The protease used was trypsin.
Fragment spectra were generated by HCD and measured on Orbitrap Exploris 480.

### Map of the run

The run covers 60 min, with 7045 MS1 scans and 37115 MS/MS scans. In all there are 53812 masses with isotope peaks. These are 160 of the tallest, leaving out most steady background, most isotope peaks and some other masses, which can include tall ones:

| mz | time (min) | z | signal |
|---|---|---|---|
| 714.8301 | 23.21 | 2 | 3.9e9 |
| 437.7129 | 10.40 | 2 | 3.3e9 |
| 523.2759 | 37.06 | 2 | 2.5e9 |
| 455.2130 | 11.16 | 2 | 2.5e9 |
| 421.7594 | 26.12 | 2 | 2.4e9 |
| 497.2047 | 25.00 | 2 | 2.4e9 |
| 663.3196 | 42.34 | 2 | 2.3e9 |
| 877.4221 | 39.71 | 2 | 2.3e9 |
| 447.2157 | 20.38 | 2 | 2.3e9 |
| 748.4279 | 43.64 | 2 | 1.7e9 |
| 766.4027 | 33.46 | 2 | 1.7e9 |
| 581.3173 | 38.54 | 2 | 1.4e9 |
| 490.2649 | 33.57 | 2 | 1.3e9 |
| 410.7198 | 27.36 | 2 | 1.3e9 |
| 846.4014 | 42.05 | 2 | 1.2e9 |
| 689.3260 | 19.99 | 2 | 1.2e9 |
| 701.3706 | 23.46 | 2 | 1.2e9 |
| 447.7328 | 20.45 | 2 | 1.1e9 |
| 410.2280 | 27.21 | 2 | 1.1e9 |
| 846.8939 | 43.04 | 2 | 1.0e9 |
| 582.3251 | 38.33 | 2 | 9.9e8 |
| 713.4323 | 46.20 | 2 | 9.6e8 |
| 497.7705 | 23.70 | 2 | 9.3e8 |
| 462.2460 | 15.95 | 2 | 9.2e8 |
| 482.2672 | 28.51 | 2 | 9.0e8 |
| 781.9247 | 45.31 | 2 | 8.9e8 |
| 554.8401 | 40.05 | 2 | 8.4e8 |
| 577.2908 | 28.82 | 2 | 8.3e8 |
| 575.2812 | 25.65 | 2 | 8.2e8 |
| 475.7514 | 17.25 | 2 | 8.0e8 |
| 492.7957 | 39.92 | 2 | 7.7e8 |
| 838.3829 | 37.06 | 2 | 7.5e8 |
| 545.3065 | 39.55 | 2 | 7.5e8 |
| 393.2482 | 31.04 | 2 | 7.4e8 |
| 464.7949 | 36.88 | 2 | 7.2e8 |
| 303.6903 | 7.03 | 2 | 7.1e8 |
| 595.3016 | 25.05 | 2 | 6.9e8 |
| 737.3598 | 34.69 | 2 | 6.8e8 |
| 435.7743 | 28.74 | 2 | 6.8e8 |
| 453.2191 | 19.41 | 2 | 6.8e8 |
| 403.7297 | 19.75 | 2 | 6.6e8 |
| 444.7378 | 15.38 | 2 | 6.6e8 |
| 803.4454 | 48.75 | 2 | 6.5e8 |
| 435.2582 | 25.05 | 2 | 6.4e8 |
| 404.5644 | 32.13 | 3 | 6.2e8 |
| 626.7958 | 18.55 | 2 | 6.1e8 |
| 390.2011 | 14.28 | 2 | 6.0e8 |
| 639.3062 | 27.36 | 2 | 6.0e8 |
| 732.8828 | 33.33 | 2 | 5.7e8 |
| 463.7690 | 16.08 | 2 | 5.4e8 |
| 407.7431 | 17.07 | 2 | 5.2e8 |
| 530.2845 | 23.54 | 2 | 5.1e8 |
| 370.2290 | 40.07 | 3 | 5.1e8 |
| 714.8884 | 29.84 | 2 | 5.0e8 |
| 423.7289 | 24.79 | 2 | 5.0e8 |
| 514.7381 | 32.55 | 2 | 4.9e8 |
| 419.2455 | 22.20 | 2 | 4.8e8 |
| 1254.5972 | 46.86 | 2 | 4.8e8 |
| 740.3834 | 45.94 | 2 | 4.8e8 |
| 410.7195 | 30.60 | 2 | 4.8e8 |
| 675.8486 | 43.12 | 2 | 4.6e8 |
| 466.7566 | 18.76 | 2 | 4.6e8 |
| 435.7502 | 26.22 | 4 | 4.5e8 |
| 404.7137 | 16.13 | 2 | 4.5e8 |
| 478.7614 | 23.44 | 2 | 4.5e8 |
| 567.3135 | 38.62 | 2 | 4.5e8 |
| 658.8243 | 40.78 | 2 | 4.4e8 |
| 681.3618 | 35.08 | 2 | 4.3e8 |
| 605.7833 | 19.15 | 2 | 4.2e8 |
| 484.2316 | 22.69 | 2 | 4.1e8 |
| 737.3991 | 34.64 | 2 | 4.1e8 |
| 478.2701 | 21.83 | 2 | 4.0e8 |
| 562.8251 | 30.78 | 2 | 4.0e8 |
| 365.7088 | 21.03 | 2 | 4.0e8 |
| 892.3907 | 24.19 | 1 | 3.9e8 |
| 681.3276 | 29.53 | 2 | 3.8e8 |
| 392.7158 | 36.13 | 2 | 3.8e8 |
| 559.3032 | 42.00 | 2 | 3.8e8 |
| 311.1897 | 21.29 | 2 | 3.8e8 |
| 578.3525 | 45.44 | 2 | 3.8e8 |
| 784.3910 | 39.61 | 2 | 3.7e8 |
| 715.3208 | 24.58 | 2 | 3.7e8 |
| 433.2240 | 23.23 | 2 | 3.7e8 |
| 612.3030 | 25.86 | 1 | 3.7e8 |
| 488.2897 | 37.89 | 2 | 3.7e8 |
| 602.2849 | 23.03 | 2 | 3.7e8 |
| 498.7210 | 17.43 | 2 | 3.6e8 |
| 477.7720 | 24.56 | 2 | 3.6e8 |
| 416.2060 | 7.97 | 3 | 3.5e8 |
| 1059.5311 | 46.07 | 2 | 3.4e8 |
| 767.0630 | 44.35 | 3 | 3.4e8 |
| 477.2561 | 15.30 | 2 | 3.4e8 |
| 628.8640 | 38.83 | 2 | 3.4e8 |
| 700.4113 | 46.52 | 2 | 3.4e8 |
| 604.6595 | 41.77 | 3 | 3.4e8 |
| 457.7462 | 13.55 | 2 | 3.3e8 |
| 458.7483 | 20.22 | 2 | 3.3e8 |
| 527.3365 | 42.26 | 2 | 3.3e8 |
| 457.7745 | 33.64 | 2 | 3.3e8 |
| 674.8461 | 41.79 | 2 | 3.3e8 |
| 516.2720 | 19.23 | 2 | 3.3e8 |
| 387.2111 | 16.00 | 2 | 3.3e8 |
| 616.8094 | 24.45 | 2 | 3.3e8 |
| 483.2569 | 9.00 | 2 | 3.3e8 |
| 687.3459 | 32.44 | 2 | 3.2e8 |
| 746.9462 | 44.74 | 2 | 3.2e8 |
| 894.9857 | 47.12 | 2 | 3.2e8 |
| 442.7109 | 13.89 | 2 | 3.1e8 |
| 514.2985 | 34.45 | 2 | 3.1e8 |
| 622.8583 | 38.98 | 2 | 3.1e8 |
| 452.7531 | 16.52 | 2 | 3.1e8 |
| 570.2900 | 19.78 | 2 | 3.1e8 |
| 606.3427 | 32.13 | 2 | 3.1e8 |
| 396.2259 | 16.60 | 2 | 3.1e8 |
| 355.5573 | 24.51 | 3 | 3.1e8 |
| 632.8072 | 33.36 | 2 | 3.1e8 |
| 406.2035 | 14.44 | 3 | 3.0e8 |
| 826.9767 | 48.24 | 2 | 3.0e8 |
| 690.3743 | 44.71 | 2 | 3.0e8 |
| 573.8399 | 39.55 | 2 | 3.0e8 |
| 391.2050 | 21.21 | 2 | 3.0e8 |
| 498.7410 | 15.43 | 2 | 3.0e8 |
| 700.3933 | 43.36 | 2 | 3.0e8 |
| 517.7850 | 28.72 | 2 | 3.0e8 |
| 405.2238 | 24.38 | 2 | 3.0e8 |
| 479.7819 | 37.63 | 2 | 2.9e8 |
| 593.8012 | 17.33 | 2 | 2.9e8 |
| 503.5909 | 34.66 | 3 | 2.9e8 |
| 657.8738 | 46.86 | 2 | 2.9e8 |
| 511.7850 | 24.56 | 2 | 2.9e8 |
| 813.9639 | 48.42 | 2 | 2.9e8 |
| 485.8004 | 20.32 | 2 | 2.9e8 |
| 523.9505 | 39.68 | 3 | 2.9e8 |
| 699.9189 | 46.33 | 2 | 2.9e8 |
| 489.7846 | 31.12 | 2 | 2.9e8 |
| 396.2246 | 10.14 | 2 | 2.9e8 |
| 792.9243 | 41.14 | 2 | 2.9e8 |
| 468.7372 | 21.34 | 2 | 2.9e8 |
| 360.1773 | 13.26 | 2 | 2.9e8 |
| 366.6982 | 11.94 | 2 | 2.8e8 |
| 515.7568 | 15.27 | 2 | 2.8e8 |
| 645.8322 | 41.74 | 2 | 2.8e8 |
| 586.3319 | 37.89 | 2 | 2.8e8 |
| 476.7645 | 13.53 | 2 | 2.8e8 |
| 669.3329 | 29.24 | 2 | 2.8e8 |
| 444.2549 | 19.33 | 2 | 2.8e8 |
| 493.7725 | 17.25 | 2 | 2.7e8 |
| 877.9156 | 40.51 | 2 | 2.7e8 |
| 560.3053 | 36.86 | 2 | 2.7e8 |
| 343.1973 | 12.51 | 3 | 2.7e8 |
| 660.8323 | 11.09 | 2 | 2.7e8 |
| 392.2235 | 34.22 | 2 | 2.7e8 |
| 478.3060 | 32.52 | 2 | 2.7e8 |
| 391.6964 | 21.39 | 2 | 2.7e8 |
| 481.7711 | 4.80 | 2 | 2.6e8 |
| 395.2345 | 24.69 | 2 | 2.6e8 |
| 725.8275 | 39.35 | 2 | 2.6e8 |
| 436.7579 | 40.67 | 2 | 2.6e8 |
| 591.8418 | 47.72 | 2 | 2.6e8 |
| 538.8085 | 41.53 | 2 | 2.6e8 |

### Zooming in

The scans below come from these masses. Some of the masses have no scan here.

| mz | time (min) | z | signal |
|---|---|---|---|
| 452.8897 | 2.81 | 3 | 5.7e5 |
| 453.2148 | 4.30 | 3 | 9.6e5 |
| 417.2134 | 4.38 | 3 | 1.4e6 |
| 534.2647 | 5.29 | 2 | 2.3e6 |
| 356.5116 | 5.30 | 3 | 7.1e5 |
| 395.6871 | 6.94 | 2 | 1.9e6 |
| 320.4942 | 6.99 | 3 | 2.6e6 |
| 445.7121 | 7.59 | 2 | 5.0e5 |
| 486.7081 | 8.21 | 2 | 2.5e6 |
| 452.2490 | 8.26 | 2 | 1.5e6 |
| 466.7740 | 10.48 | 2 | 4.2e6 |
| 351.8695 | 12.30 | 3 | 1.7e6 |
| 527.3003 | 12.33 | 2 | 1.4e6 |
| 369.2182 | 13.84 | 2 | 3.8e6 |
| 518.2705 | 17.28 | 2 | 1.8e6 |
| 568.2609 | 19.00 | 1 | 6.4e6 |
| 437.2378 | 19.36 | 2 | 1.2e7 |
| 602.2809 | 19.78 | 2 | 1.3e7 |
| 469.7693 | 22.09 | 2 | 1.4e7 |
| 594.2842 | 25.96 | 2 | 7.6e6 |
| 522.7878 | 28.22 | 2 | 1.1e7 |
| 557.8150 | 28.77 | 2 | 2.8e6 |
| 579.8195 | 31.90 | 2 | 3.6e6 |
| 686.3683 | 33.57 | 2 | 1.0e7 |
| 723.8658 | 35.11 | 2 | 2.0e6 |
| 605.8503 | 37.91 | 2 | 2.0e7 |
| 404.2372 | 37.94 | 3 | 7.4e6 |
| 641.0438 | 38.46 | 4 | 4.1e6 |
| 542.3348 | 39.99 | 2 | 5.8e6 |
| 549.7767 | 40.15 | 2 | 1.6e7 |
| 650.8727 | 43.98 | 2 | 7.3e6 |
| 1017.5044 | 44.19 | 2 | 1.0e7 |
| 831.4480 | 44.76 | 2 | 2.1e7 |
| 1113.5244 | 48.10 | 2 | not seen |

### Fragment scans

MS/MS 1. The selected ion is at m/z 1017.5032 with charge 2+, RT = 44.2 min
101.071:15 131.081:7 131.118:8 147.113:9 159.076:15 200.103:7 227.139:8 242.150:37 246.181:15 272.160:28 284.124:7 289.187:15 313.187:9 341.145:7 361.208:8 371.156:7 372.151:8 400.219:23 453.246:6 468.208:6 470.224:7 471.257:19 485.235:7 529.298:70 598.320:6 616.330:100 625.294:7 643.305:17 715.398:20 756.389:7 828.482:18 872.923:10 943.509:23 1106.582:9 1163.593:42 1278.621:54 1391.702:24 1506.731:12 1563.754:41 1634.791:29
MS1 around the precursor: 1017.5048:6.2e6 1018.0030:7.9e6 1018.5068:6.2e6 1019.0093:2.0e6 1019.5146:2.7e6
Candidate: SALQAGDIDGYDLVSPADVK (near certain, 99%)
Annotated peaks:
ion	m/z
y6	616.330
y5	529.298
y12	1278.621
y11	1163.593
y15	1563.754
LQ internal	242.150
y16	1634.791
b3	272.160
y13	1391.702
y9	943.509
b4	400.219
y7	715.398
b5	471.257
y8	828.482
b7	643.305
b2	159.076
y2	246.181
Imm-Q	101.071
y14	1506.731
y17-H2O^2	872.923
ALQ internal	313.187
y1	147.113
y10	1106.582
QAGD internal	372.151
y3	361.208
SPAD internal	371.156
QA internal	200.103
b8	756.389
PAD internal	284.124
b7-H2O	625.294
a2	131.081
b5-H2O	453.246
y6-H2O	598.320

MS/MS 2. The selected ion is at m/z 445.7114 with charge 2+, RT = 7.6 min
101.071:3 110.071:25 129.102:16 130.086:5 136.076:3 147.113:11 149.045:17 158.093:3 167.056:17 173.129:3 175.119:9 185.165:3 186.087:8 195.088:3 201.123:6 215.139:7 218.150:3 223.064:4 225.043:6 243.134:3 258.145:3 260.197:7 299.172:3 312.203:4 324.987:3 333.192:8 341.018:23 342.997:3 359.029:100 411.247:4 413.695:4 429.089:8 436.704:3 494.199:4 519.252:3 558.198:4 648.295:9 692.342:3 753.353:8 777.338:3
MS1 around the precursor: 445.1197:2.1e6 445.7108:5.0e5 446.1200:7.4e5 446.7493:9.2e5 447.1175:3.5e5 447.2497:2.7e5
Candidate: LEEADTGR (very likely, 90%)
Annotated peaks:
ion	m/z
y1	175.119
y6	648.295
y3	333.192
a2	215.139
precursor-H2O^2	436.704
b2	243.134
y7	777.338
y5	519.252
y1-NH3	158.093

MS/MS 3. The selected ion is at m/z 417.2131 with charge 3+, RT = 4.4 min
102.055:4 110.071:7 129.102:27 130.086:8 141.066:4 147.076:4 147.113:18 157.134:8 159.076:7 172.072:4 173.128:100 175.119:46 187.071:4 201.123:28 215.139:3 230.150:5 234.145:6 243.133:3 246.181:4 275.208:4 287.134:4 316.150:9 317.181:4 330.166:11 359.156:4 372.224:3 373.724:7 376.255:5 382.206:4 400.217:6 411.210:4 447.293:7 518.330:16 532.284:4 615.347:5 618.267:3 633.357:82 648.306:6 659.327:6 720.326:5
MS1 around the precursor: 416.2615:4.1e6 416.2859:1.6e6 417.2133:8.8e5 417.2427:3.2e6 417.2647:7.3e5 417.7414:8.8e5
Candidate: GEKKDDETLSK (very likely, 90%)
Annotated peaks:
ion	m/z
y1-H2O	129.102
y1	147.113
y1-NH3	130.086
a2	159.076
y2	234.145
precursor-H2O^3	411.210
Imm-E	102.055
b2	187.071
y9^2	532.284

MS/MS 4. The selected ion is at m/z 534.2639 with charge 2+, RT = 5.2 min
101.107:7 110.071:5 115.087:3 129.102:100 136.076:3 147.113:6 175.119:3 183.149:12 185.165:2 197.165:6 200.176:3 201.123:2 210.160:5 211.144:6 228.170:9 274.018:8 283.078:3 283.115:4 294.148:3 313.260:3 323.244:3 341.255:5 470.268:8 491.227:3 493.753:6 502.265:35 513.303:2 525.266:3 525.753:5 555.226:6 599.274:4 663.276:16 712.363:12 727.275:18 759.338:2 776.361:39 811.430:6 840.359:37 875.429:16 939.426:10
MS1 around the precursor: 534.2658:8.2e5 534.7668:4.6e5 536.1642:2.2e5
Candidate: KVIGDNM[Oxidation]M[Oxidation]K (near certain, 99%)
Annotated peaks:
ion	m/z
y1-H2O	129.102
y7-CH4SO	776.361
y7	840.359
precursor-CH4SO^2	502.265
y6	727.275
y6-CH4SO	663.276
y8-CH4SO	875.429
y8	939.426
b2	228.170
a1	101.107
y1	147.113
b2-NH3	211.144
y4	555.226
b3	341.255
precursor-NH3^2	525.753
b2-H2O	210.160
y4-CH4SO	491.227
a2	200.176
b3-H2O	323.244
y2	294.148
a3	313.260
b5	513.303

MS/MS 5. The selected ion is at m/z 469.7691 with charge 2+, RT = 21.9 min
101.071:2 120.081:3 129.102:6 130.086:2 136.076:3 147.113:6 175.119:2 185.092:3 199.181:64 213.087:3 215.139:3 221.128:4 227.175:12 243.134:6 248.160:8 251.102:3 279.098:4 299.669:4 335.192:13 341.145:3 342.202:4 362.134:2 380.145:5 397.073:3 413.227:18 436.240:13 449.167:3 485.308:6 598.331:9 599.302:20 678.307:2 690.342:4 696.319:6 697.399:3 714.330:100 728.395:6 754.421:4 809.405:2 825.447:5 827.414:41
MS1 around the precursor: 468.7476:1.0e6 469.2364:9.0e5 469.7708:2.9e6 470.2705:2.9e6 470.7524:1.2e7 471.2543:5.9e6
Candidate: LPDQPLAGK (likely, 80%)
Annotated peaks:
ion	m/z
y8^2	413.227
y1-H2O	129.102
y7	728.395
y1	147.113
y5	485.308
y8	825.447
y1-NH3	130.086
Imm-Q	101.071

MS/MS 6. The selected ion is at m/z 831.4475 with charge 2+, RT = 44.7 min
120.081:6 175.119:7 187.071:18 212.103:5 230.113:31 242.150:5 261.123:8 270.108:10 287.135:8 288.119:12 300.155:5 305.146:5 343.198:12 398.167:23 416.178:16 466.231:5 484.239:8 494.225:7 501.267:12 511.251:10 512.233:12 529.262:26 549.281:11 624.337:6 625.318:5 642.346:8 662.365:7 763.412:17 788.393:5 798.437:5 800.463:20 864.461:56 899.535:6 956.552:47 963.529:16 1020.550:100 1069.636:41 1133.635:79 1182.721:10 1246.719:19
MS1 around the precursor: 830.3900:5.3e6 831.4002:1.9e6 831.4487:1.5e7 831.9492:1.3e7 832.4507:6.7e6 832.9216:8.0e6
Candidate: GETQILGVTTLNM[Oxidation]LR (near certain, 99%)
Annotated peaks:
ion	m/z
y9	1020.550
y10	1133.635
y7	864.461
y9-CH4SO	956.552
y10-CH4SO	1069.636
TQ internal	230.113
b5	529.262
b4-H2O	398.167
y7-CH4SO	800.463
y11	1246.719
b2	187.071
y6	763.412
b4	416.178
y8	963.529
b5-NH3	512.233
b3	288.119
a5	501.267
TQI internal	343.198
y4	549.281
b5-H2O	511.251
b3-H2O	270.108
y11-CH4SO	1182.721
b6	642.346
y5	662.365
y1	175.119
y8-CH4SO	899.535
b6-H2O	624.337
TQ-H2O internal	212.103
b6-NH3	625.318
QI internal	242.150
b8	798.437

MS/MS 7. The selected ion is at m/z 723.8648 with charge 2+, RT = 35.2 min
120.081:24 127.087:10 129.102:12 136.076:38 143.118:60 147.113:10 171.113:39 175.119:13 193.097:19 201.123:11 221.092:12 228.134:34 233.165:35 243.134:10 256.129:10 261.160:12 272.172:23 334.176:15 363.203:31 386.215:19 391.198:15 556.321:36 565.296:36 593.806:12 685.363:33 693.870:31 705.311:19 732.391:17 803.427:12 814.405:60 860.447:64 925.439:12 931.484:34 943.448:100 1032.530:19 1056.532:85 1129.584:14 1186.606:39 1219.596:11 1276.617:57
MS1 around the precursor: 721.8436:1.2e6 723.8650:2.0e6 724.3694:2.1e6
Candidate: AVGYLEEEGINPR (near certain, 99%)
Annotated peaks:
ion	m/z
y8	943.448
y9	1056.532
a2	143.118
y7	814.405
y11	1276.617
b2	171.113
Imm-Y	136.076
y5	556.321
b3	228.134
y6	685.363
a4	363.203
y2	272.172
GY-CO internal	193.097
y3	386.215
b4	391.198
y6-H2O^2	334.176
y1	175.119
y8-H2O	925.439
GY internal	221.092
y10	1219.596
LE internal	243.134
Apparently also in the isolation window: IFGPTAGAAQLEGSK (2+, m/z 723.88): y1 147.113, b2 261.160, y7 732.391, y8 803.427, y9 860.447, y10 931.484, y11 1032.530, y12 1129.584, y13 1186.606

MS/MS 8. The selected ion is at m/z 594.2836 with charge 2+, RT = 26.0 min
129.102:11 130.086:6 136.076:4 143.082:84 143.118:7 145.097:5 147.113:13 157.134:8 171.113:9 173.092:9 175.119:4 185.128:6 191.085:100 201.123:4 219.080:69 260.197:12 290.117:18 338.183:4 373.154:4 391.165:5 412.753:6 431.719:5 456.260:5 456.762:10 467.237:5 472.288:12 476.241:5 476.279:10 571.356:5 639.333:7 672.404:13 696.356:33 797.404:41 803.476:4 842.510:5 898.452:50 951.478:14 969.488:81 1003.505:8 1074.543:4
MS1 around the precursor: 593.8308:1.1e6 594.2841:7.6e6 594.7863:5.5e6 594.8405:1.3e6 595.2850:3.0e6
Candidate: SMATTGYSELK (near certain, 99%)
Annotated peaks:
ion	m/z
a2	191.085
y9	969.488
b2	219.080
y8	898.452
y7	797.404
y6	696.356
b3	290.117
y9-H2O	951.478
y1	147.113
y2	260.197
y1-H2O	129.102
AT internal	173.092
y5	639.333
y1-NH3	130.086
AT-CO internal	145.097
y9-H2O^2	476.241
b4	391.165
Imm-Y	136.076
b4-H2O	373.154

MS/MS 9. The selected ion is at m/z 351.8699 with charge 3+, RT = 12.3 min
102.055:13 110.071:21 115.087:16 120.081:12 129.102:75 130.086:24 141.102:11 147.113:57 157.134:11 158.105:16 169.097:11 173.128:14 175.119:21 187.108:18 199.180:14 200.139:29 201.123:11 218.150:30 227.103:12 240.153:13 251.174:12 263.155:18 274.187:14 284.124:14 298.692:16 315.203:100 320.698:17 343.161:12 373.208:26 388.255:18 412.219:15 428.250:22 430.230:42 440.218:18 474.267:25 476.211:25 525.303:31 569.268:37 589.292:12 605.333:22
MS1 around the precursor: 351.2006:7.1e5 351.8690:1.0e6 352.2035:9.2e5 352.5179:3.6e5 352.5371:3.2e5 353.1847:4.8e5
Candidate: IKGEPVDPAK (near certain, 99%)
Annotated peaks:
ion	m/z
y3	315.203
y1-H2O	129.102
y1	147.113
y4	430.230
b5	525.303
y2	218.150
y2-H2O	200.139
y1-NH3	130.086
b4	428.250
b5^2	263.155
y3^2	158.105
y4-H2O	412.219
GEP internal	284.124
Imm-E	102.055
EP internal	227.103
b3-H2O^2	141.102
y2-NH3	201.123
PA internal	169.097

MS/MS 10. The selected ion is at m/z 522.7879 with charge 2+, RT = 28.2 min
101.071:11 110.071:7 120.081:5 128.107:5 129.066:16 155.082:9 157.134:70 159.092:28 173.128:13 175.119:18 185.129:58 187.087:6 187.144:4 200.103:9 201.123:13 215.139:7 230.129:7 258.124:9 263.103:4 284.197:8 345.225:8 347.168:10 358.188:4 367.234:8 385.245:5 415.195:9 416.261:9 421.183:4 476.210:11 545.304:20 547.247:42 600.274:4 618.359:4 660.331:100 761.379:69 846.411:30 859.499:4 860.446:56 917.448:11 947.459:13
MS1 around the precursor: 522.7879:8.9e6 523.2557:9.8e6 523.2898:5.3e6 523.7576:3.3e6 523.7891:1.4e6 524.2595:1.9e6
Candidate: AIVTLAEGDR (near certain, 99%)
Annotated peaks:
ion	m/z
y6	660.331
a2	157.134
y7	761.379
b2	185.129
y8	860.446
y5	547.247
y1	175.119
VT internal	201.123
VT-CO internal	173.128
y4	476.210
y3	347.168
b3	284.197
b4-H2O	367.234
TL internal	215.139
b4	385.245
TL-CO internal	187.144

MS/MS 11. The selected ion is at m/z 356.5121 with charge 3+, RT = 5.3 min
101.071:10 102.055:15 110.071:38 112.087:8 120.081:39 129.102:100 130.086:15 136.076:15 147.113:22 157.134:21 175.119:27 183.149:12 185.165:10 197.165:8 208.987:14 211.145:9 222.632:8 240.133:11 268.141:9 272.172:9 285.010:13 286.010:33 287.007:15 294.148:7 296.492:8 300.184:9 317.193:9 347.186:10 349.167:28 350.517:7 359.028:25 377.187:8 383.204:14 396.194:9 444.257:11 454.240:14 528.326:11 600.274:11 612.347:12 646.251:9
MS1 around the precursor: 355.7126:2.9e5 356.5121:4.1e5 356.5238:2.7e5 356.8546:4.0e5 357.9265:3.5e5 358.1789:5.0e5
Candidate: KVIGDNM[Oxidation]M[Oxidation]K (very likely, 90%)
Annotated peaks:
ion	m/z
y1-H2O	129.102
y1	147.113
y1-NH3	130.086
b2-NH3	211.145
y3-CH4SO	377.187
y2	294.148

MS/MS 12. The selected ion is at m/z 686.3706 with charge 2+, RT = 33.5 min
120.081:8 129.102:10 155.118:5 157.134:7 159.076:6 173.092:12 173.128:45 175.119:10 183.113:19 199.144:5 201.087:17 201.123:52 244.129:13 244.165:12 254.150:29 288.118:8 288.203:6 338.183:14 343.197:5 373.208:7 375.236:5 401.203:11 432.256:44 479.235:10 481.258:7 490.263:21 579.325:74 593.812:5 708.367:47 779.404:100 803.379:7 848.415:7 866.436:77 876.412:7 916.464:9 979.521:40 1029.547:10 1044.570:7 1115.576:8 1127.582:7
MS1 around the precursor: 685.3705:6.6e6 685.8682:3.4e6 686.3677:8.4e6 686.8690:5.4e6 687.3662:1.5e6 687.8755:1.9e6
Candidate: TAAVLLNHVDYR (very likely, 90%)
Annotated peaks:
ion	m/z
y2	338.183
b3	244.129
b2	173.092
y1	175.119
y8	1029.547
y7	916.464
y6	803.379
b4	343.197

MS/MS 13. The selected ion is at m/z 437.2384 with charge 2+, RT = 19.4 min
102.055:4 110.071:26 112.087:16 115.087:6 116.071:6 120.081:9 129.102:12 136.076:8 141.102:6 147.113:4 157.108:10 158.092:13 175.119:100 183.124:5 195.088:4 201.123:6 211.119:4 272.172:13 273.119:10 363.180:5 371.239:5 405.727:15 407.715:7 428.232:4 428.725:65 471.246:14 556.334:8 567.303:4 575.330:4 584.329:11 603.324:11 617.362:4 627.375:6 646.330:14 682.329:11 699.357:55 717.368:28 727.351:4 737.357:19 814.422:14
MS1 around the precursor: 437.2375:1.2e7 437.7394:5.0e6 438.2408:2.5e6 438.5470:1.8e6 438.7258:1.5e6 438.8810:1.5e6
Candidate: RAGWLDR (near certain, 99%)
Annotated peaks:
ion	m/z
y1	175.119
precursor-NH3^2	428.725
b6	699.357
y6	717.368
Imm-R-NH3	112.087
b4	471.246
y5	646.330
y1-NH3	158.092
b6-NH3	682.329
b5	584.329
y2-NH3	273.119
y1-H2O	157.108
a5	556.334
b2-NH3	211.119
precursor-H2O^2	428.232
b5-NH3	567.303

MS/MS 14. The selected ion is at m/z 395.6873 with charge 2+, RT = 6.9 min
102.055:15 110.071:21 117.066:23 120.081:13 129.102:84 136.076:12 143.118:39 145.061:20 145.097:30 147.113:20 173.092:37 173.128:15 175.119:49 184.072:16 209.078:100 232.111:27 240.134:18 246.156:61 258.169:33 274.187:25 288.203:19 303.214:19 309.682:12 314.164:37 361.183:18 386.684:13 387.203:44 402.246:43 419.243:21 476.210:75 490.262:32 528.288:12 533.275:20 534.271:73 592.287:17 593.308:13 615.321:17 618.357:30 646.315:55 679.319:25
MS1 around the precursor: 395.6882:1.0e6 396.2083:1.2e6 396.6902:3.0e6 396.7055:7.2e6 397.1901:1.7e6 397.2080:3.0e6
Candidate: GSGIDDAR (very likely, 90%)
Annotated peaks:
ion	m/z
y4	476.210
y2	246.156
y6	646.315
y1	175.119
a2	117.066
b2	145.061
y3	361.183
b3-H2O	184.072
precursor-H2O^2	386.684

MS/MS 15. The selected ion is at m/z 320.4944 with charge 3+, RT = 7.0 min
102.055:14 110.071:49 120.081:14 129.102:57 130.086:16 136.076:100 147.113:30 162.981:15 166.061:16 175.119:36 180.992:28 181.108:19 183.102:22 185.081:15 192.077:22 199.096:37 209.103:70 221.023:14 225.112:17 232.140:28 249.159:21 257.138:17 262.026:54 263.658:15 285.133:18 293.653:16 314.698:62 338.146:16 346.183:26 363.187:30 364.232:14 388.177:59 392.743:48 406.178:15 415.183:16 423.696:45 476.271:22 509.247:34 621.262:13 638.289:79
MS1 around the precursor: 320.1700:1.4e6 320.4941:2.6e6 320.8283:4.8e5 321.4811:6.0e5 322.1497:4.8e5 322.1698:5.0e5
Candidate: LAHEYNGR (near certain, 99%)
Annotated peaks:
ion	m/z
Imm-Y	136.076
y5	638.289
y6^2	388.177
Imm-H	110.071
y7^2	423.696
y1	175.119
y4	509.247
y2	232.140
y3	346.183
y7-NH3^2	415.183
AHE internal	338.146
Imm-E	102.055
y5-NH3	621.262

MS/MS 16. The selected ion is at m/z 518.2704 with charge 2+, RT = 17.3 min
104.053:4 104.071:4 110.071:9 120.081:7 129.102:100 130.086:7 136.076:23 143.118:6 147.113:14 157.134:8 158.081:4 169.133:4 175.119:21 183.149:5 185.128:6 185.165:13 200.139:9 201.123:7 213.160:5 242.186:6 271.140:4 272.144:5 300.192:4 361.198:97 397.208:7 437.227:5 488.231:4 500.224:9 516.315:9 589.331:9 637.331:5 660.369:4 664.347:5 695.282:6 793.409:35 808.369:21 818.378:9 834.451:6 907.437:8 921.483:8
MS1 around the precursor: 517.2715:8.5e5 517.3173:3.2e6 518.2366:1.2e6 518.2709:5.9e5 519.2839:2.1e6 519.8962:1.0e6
Compared with scan 4, the neutral mass is about 31.99 Da lighter. The peaks in common include scan 4's y1. Shifted by that mass: scan 4's y6 to 695.282, y7 to 808.369, y8 to 907.437.
Candidate: KVIGDNMMK (very likely, 90%)
Annotated peaks:
ion	m/z
y1-H2O	129.102
y7	808.369
y1	147.113
y8	907.437
y1-NH3	130.086
y6	695.282
Imm-M	104.053

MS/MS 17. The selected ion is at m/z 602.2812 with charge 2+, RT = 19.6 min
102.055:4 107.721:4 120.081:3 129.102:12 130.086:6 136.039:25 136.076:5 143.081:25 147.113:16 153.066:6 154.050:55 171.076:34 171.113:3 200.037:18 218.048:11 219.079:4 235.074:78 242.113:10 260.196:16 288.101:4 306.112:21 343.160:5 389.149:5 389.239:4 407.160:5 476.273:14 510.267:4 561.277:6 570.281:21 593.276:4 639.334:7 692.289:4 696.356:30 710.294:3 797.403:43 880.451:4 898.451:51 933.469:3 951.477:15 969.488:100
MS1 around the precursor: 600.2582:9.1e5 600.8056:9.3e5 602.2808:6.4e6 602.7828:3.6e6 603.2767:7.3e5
Relative to scan 8, the neutral mass is about 16.00 Da heavier. Recurring here: scan 8's y1, y2, y5, y6, y7, y8 and y9. Shifted by that mass: scan 8's b2 to 235.074, b3 to 306.112, b4 to 407.160.
Candidate: SM[Oxidation]ATTGYSELK (near certain, 99%)
Annotated peaks:
ion	m/z
y9	969.488
b2	235.074
y8	898.451
y7	797.403
b2-CH4SO	171.076
y6	696.356
b3	306.112
precursor-CH4SO^2	570.281
y1	147.113
y2	260.196
y9-H2O	951.477
y4	476.273
y1-H2O	129.102
b3-CH4SO	242.113
y5	639.334
y1-NH3	130.086
b4	407.160
b4-CH4SO	343.160
b4-H2O	389.149
Imm-Y	136.076
y3	389.239
M[Oxidation]A internal	219.079
precursor-H2O^2	593.276
b3-H2O	288.101
Imm-E	102.055

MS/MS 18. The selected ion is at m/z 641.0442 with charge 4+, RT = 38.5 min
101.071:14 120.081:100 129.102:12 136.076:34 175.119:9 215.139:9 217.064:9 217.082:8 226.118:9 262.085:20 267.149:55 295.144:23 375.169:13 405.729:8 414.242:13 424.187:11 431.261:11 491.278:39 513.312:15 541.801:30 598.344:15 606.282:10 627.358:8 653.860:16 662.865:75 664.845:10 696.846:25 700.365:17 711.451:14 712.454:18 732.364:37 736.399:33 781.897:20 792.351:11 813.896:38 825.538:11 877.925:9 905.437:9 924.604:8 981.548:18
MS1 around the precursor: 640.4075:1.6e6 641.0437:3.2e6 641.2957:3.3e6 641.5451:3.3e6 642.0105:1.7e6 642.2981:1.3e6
Candidate: M[Oxidation]NIDTDTQYAFTRPVADHM[Oxidation]FR (very likely, 90%)
Annotated peaks:
ion	m/z
Imm-F	120.081
y13^2	813.896
y12^2	732.364
Imm-Y	136.076
y11^2	696.846
b2	262.085
y13-CH4SO^2	781.897
y12-CH4SO^2	700.365
Imm-Q	101.071
b3	375.169
y6	792.351
y4	606.282
y11-CH4SO^2	664.845
y1	175.119
y14^2	877.925

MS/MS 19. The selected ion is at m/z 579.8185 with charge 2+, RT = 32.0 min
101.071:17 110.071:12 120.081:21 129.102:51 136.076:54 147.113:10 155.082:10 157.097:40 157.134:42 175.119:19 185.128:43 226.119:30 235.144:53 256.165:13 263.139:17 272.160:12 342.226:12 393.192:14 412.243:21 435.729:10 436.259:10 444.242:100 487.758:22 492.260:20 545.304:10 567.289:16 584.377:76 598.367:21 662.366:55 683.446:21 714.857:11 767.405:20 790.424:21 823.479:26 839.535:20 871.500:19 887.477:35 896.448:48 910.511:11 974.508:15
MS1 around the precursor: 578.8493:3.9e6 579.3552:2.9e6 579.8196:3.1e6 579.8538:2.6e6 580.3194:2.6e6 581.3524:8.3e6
Candidate: ALSPQGIVAM[Oxidation]R (near certain, 99%)
Annotated peaks:
ion	m/z
y8^2	444.242
y6	662.366
b2	185.128
a2	157.134
y8	887.477
y8-CH4SO	823.479
y9^2	487.758
y7	790.424
y8-CH4SO^2	412.243
y6-CH4SO	598.367
y4	492.260
y1	175.119
Imm-Q	101.071
y9	974.508
y3	393.192
b3	272.160
y9-CH4SO	910.511
y8-NH3^2	435.729

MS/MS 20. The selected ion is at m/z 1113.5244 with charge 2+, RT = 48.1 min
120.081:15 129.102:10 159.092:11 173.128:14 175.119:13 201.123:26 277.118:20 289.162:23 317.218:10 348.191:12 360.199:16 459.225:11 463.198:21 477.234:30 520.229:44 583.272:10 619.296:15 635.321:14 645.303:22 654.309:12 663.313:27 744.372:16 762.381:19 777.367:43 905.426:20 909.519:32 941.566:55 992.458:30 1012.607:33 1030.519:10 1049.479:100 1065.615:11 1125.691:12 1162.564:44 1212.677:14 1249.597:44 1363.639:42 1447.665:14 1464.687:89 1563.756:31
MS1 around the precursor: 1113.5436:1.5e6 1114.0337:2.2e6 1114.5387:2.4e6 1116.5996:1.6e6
Candidate: TVFEWVTNSLGSQGTVC[Carbamidomethyl]AGGR (very likely, 90%)
Annotated peaks:
ion	m/z
y11	1049.479
y15	1464.687
y5	520.229
y13	1249.597
y12	1162.564
y8	777.367
y14	1363.639
y16	1563.756
b4	477.234
y10	992.458
b5	663.313
b2	201.123
y3	289.162
b5-H2O	645.303
FEW internal	463.198
FE internal	277.118
y9	905.426
b6	762.381
b6-H2O	744.372
y4	360.199
Imm-F	120.081
y6	619.296
a5	635.321
y15-NH3	1447.665
a2	173.128
y1	175.119
b3	348.191
Imm-W	159.092
b4-H2O	459.225

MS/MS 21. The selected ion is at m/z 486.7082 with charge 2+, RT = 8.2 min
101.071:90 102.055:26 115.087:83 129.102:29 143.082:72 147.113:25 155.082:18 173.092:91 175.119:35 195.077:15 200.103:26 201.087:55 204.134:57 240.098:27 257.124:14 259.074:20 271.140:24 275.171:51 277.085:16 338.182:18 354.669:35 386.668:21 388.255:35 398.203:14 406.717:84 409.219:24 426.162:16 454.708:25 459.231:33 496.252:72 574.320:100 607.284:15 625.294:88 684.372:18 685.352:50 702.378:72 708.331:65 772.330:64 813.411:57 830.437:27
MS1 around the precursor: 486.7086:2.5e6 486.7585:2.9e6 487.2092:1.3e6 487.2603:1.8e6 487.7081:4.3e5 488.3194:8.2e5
Candidate: AEM[Oxidation]ESAYR (near certain, 99%)
Annotated peaks:
ion	m/z
a2	173.092
y5	625.294
y4	496.252
y6-CH4SO	708.331
y6	772.330
b2	201.087
y6-CH4SO^2	354.669
y1	175.119
Imm-E	102.055
precursor-CH4SO^2	454.708
y3	409.219
y6^2	386.668
y2	338.182
y5-H2O	607.284

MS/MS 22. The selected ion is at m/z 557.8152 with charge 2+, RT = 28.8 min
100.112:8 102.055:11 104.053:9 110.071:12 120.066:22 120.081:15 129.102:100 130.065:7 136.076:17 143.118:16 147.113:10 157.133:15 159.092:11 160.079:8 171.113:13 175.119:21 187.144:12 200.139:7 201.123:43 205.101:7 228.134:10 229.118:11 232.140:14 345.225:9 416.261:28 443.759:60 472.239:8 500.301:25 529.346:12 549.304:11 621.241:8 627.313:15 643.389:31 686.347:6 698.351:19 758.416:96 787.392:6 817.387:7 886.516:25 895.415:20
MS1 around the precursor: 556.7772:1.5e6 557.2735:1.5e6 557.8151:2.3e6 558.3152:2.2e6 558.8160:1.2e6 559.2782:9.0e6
Candidate: DLKDNIALGR (near certain, 99%)
Annotated peaks:
ion	m/z
y7	758.416
y8^2	443.759
a2	201.123
y6	643.389
y4	416.261
y9^2	500.301
y8	886.516
y1	175.119
LG-CO internal	143.118
y2	232.140
LG internal	171.113
y5	529.346
b2	229.118
precursor-NH3^2	549.304
NI internal	228.134
y3	345.225
b4	472.239
NI-CO internal	200.139

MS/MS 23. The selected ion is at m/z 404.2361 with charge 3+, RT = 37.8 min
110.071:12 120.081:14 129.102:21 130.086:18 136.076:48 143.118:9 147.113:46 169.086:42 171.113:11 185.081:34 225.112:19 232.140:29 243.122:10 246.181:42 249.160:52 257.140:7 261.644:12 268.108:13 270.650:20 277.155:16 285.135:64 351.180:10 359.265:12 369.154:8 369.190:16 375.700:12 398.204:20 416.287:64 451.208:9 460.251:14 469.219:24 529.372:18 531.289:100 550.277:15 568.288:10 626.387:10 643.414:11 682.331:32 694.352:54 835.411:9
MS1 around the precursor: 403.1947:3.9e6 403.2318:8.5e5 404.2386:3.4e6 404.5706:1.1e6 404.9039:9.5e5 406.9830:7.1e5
Candidate: FHPSVNLGIVK (near certain, 99%)
Annotated peaks:
ion	m/z
b2	285.135
y4	416.287
y1	147.113
y2	246.181
b6	682.331
b4	469.219
y1-H2O	129.102
PSVN internal	398.204
y1-NH3	130.086
y5	529.372
b5-H2O	550.277
Imm-F	120.081
Imm-H	110.071
y3	359.265
y6	643.414
LG internal	171.113
y6-NH3	626.387
b5	568.288
b4-H2O	451.208
b8-NH3	835.411
LG-CO internal	143.118
a2	257.140

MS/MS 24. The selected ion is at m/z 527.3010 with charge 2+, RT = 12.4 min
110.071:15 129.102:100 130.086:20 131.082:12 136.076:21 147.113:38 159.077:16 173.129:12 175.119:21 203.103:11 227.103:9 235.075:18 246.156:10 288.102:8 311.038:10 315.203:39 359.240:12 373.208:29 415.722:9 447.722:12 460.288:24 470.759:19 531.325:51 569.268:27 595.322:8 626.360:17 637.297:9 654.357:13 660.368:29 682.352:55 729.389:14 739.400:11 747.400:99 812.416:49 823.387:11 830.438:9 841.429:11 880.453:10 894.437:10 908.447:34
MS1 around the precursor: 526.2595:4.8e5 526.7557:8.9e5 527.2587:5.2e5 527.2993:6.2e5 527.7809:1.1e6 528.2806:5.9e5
Candidate: IKGEPVDPAK (near certain, 99%)
Annotated peaks:
ion	m/z
y1-H2O	129.102
y8	812.416
y3	315.203
y1	147.113
y1-NH3	130.086
y9^2	470.759
b7	739.400

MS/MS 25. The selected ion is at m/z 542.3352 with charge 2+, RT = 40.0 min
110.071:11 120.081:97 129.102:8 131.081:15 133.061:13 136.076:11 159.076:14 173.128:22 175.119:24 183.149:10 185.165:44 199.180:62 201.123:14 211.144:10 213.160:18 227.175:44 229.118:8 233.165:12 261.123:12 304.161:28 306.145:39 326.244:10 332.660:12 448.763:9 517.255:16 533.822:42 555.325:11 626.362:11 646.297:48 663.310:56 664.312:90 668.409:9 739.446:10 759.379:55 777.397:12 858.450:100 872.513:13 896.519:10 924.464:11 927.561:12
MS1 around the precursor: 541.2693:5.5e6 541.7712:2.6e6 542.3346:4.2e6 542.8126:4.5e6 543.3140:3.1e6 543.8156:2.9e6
Candidate: RGLIGEIIGR (very likely, 90%)
Annotated peaks:
ion	m/z
precursor-NH3^2	533.822
y1	175.119
y9	927.561
b6	626.362
b7	739.446
Apparently also in the isolation window: IIVIEMNPR (2+, m/z 542.81): b2 227.175, b3 326.244, y4 517.255, y5 646.297, y6 759.379, y7 858.450

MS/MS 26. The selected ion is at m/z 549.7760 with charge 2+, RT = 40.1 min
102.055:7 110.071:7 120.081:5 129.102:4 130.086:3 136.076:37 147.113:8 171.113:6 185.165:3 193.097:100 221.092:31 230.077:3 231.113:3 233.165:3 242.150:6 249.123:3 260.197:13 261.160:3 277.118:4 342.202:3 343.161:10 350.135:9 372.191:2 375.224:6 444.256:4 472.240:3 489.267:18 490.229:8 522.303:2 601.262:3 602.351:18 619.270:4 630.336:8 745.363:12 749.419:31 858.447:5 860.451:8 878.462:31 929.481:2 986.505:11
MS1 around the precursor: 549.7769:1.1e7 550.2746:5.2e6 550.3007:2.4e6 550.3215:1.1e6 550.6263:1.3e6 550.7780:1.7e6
Candidate: GYEFINDIK (near certain, 99%)
Annotated peaks:
ion	m/z
a2	193.097
Imm-Y	136.076
y6	749.419
b2	221.092
y7	878.462
y4	489.267
y5	602.351
y2	260.197
IND internal	343.161
b3	350.135
FIND internal	490.229
y7-H2O	860.451
y1	147.113
Imm-E	102.055
y3	375.224
Imm-F	120.081
y1-H2O	129.102
EF internal	277.118
ND internal	230.077
EF-CO internal	249.123
y4-NH3	472.240
FI internal	261.160
y1-NH3	130.086
FI-CO internal	233.165
Apparently also in the isolation window: IGALDWTPAR (2+, m/z 550.30): b2 171.113, b3 242.150, y4 444.256, y5 630.336, y6 745.363, y7 858.447, y8 929.481, y9 986.505

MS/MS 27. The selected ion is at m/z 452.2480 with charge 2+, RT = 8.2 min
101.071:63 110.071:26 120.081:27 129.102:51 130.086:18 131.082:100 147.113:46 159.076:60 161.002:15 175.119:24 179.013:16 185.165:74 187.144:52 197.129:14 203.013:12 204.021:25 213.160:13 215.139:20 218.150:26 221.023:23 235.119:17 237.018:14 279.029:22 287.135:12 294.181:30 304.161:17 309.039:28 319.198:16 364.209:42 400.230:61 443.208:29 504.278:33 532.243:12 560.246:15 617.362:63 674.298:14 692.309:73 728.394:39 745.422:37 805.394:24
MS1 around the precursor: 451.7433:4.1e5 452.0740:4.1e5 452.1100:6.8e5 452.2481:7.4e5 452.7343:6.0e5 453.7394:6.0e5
Candidate: SAQLNATAK (near certain, 99%)
Annotated peaks:
ion	m/z
a2	131.082
y6	617.362
Imm-Q	101.071
b2	159.076
y1-H2O	129.102
y1	147.113
y7-H2O^2	364.209
y7-NH3	728.394
y7	745.422
y5	504.278
y2	218.150
y1-NH3	130.086
y3	319.198
b3	287.135

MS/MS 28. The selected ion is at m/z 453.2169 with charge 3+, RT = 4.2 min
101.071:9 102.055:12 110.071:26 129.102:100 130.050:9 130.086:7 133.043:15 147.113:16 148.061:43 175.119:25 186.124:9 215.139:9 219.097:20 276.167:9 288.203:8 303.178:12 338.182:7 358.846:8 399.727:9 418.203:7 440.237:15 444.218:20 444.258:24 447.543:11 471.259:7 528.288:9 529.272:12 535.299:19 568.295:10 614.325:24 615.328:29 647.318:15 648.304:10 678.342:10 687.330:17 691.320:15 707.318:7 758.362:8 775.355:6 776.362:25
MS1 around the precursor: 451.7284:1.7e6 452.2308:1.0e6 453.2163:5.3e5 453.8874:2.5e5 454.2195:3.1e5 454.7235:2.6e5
Candidate: RVTGN[Deamidated]C[Carbamidomethyl]TQHQR (likely, 80%)
Annotated peaks:
ion	m/z
Imm-H	110.071
y1	175.119
Imm-C(cam)	133.043
y3	440.237
y2	303.178
b5	529.272
precursor-NH3^3	447.543
y4	568.295
Imm-Q	101.071

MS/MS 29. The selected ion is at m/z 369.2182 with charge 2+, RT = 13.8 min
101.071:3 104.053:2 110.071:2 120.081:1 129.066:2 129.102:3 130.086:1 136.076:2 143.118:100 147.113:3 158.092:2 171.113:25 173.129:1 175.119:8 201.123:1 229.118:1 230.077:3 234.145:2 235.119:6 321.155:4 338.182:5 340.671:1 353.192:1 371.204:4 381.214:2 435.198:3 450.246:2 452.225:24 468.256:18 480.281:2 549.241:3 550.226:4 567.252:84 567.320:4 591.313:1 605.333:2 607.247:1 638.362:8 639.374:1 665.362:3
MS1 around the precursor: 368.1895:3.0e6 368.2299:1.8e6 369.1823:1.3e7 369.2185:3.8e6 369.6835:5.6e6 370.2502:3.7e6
Candidate: VAVPHSK (near certain, 99%)
Annotated peaks:
ion	m/z
a2	143.118
b2	171.113
y4	468.256
y6	638.362
PH internal	235.119
y5	567.320
y3	371.204
y1-H2O	129.102
y1	147.113
y4-H2O	450.246
y2	234.145
Imm-H	110.071
y1-NH3	130.086
y3-H2O	353.192

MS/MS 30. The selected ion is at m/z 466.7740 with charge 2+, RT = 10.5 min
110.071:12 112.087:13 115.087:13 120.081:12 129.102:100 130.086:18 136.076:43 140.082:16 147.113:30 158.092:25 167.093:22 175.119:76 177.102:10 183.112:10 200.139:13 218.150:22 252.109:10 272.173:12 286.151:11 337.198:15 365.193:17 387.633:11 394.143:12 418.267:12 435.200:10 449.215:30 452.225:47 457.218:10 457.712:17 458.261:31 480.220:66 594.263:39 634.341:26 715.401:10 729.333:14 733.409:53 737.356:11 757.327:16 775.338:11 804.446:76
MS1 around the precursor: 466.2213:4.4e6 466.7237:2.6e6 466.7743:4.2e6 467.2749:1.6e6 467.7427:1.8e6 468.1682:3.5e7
Candidate: KAVTDSLAK (near certain, 99%)
Annotated peaks:
ion	m/z
y1-H2O	129.102
y8	804.446
y7	733.409
precursor-NH3^2	458.261
y1	147.113
y6	634.341
y2	218.150
y1-NH3	130.086
b2	200.139
y4	418.267
b7	715.401
b2-NH3	183.112

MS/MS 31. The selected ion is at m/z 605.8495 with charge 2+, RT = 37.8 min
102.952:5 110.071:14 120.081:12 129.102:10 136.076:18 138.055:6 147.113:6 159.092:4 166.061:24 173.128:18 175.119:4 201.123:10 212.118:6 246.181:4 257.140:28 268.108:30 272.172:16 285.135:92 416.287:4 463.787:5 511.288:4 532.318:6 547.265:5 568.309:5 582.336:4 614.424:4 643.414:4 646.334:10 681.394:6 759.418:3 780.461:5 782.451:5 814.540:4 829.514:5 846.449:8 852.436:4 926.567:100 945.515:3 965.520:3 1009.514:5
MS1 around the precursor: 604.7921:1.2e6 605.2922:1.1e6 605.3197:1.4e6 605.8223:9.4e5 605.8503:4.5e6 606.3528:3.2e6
The same neutral mass as scan 23, in a different charge state and at about the same time. Recurring here: scan 23's b2, y1, y2, y4 and y6.
Candidate: FHPSVNLGIVK (near certain, 99%)
Annotated peaks:
ion	m/z
y9	926.567
b2	285.135
a2	257.140
Imm-H	110.071
Imm-F	120.081
y1-H2O	129.102
y1	147.113
y10^2	532.318
y9^2	463.787
y8	829.514
PSVNLG internal	568.309
y2	246.181
y4	416.287
b8	852.436
PSVNL internal	511.288
y6	643.414
b9	965.520

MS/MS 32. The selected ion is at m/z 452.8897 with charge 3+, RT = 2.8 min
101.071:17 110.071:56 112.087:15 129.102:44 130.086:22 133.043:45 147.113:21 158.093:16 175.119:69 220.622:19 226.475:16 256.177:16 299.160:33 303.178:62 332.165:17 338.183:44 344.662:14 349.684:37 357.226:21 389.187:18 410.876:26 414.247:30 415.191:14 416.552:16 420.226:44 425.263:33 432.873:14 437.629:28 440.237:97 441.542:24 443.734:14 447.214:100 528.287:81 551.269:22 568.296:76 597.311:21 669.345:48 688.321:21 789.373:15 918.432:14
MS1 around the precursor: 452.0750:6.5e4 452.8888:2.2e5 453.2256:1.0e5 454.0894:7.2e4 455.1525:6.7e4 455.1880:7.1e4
Candidate: RVTGNC[Carbamidomethyl]TQHQR (near certain, 99%)
Annotated peaks:
ion	m/z
precursor-NH3^3	447.214
y3	440.237
b5	528.287
y4	568.296
y1	175.119
y2	303.178
Imm-H	110.071
y5	669.345
Imm-C(cam)	133.043
b4	414.247
y4-NH3	551.269
b6	688.321
b3	357.226
y3^2	220.622
Imm-Q	101.071
b2	256.177
y1-NH3	158.093
b7	789.373
Imm-R-NH3	112.087
b6^2	344.662
y6^2	415.191

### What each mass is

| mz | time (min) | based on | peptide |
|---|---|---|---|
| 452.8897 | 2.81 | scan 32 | RVTGNC[Carbamidomethyl]TQHQR |
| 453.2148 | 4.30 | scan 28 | RVTGN[Deamidated]C[Carbamidomethyl]TQHQR (uncertain) |
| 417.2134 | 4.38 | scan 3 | GEKKDDETLSK |
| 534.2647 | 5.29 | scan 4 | KVIGDNM[Oxidation]M[Oxidation]K |
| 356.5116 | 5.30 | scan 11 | KVIGDNM[Oxidation]M[Oxidation]K |
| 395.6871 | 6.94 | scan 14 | GSGIDDAR |
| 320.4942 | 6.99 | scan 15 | LAHEYNGR |
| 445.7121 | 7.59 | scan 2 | LEEADTGR |
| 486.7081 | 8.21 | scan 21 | AEM[Oxidation]ESAYR |
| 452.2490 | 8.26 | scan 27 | SAQLNATAK |
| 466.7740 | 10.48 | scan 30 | KAVTDSLAK |
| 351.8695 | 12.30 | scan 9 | IKGEPVDPAK |
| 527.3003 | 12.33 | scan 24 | IKGEPVDPAK |
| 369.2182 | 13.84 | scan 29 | VAVPHSK |
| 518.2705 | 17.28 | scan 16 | KVIGDNMMK |
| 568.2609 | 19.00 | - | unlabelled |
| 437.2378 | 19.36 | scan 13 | RAGWLDR |
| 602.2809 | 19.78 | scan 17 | SM[Oxidation]ATTGYSELK |
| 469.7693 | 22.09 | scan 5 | LPDQPLAGK (uncertain) |
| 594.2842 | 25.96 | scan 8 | SMATTGYSELK |
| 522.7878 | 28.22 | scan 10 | AIVTLAEGDR |
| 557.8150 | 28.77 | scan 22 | DLKDNIALGR |
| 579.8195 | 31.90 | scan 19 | ALSPQGIVAM[Oxidation]R |
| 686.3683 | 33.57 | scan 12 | TAAVLLNHVDYR |
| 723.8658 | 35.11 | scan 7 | AVGYLEEEGINPR |
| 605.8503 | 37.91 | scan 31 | FHPSVNLGIVK |
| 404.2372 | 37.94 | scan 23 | FHPSVNLGIVK |
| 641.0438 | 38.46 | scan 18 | M[Oxidation]NIDTDTQYAFTRPVADHM[Oxidation]FR |
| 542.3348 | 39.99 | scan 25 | RGLIGEIIGR |
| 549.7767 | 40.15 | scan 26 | GYEFINDIK |
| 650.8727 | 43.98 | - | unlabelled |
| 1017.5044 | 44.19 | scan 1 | SALQAGDIDGYDLVSPADVK |
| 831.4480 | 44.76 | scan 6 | GETQILGVTTLNM[Oxidation]LR |
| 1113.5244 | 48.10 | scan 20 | TVFEWVTNSLGSQGTVC[Carbamidomethyl]AGGR |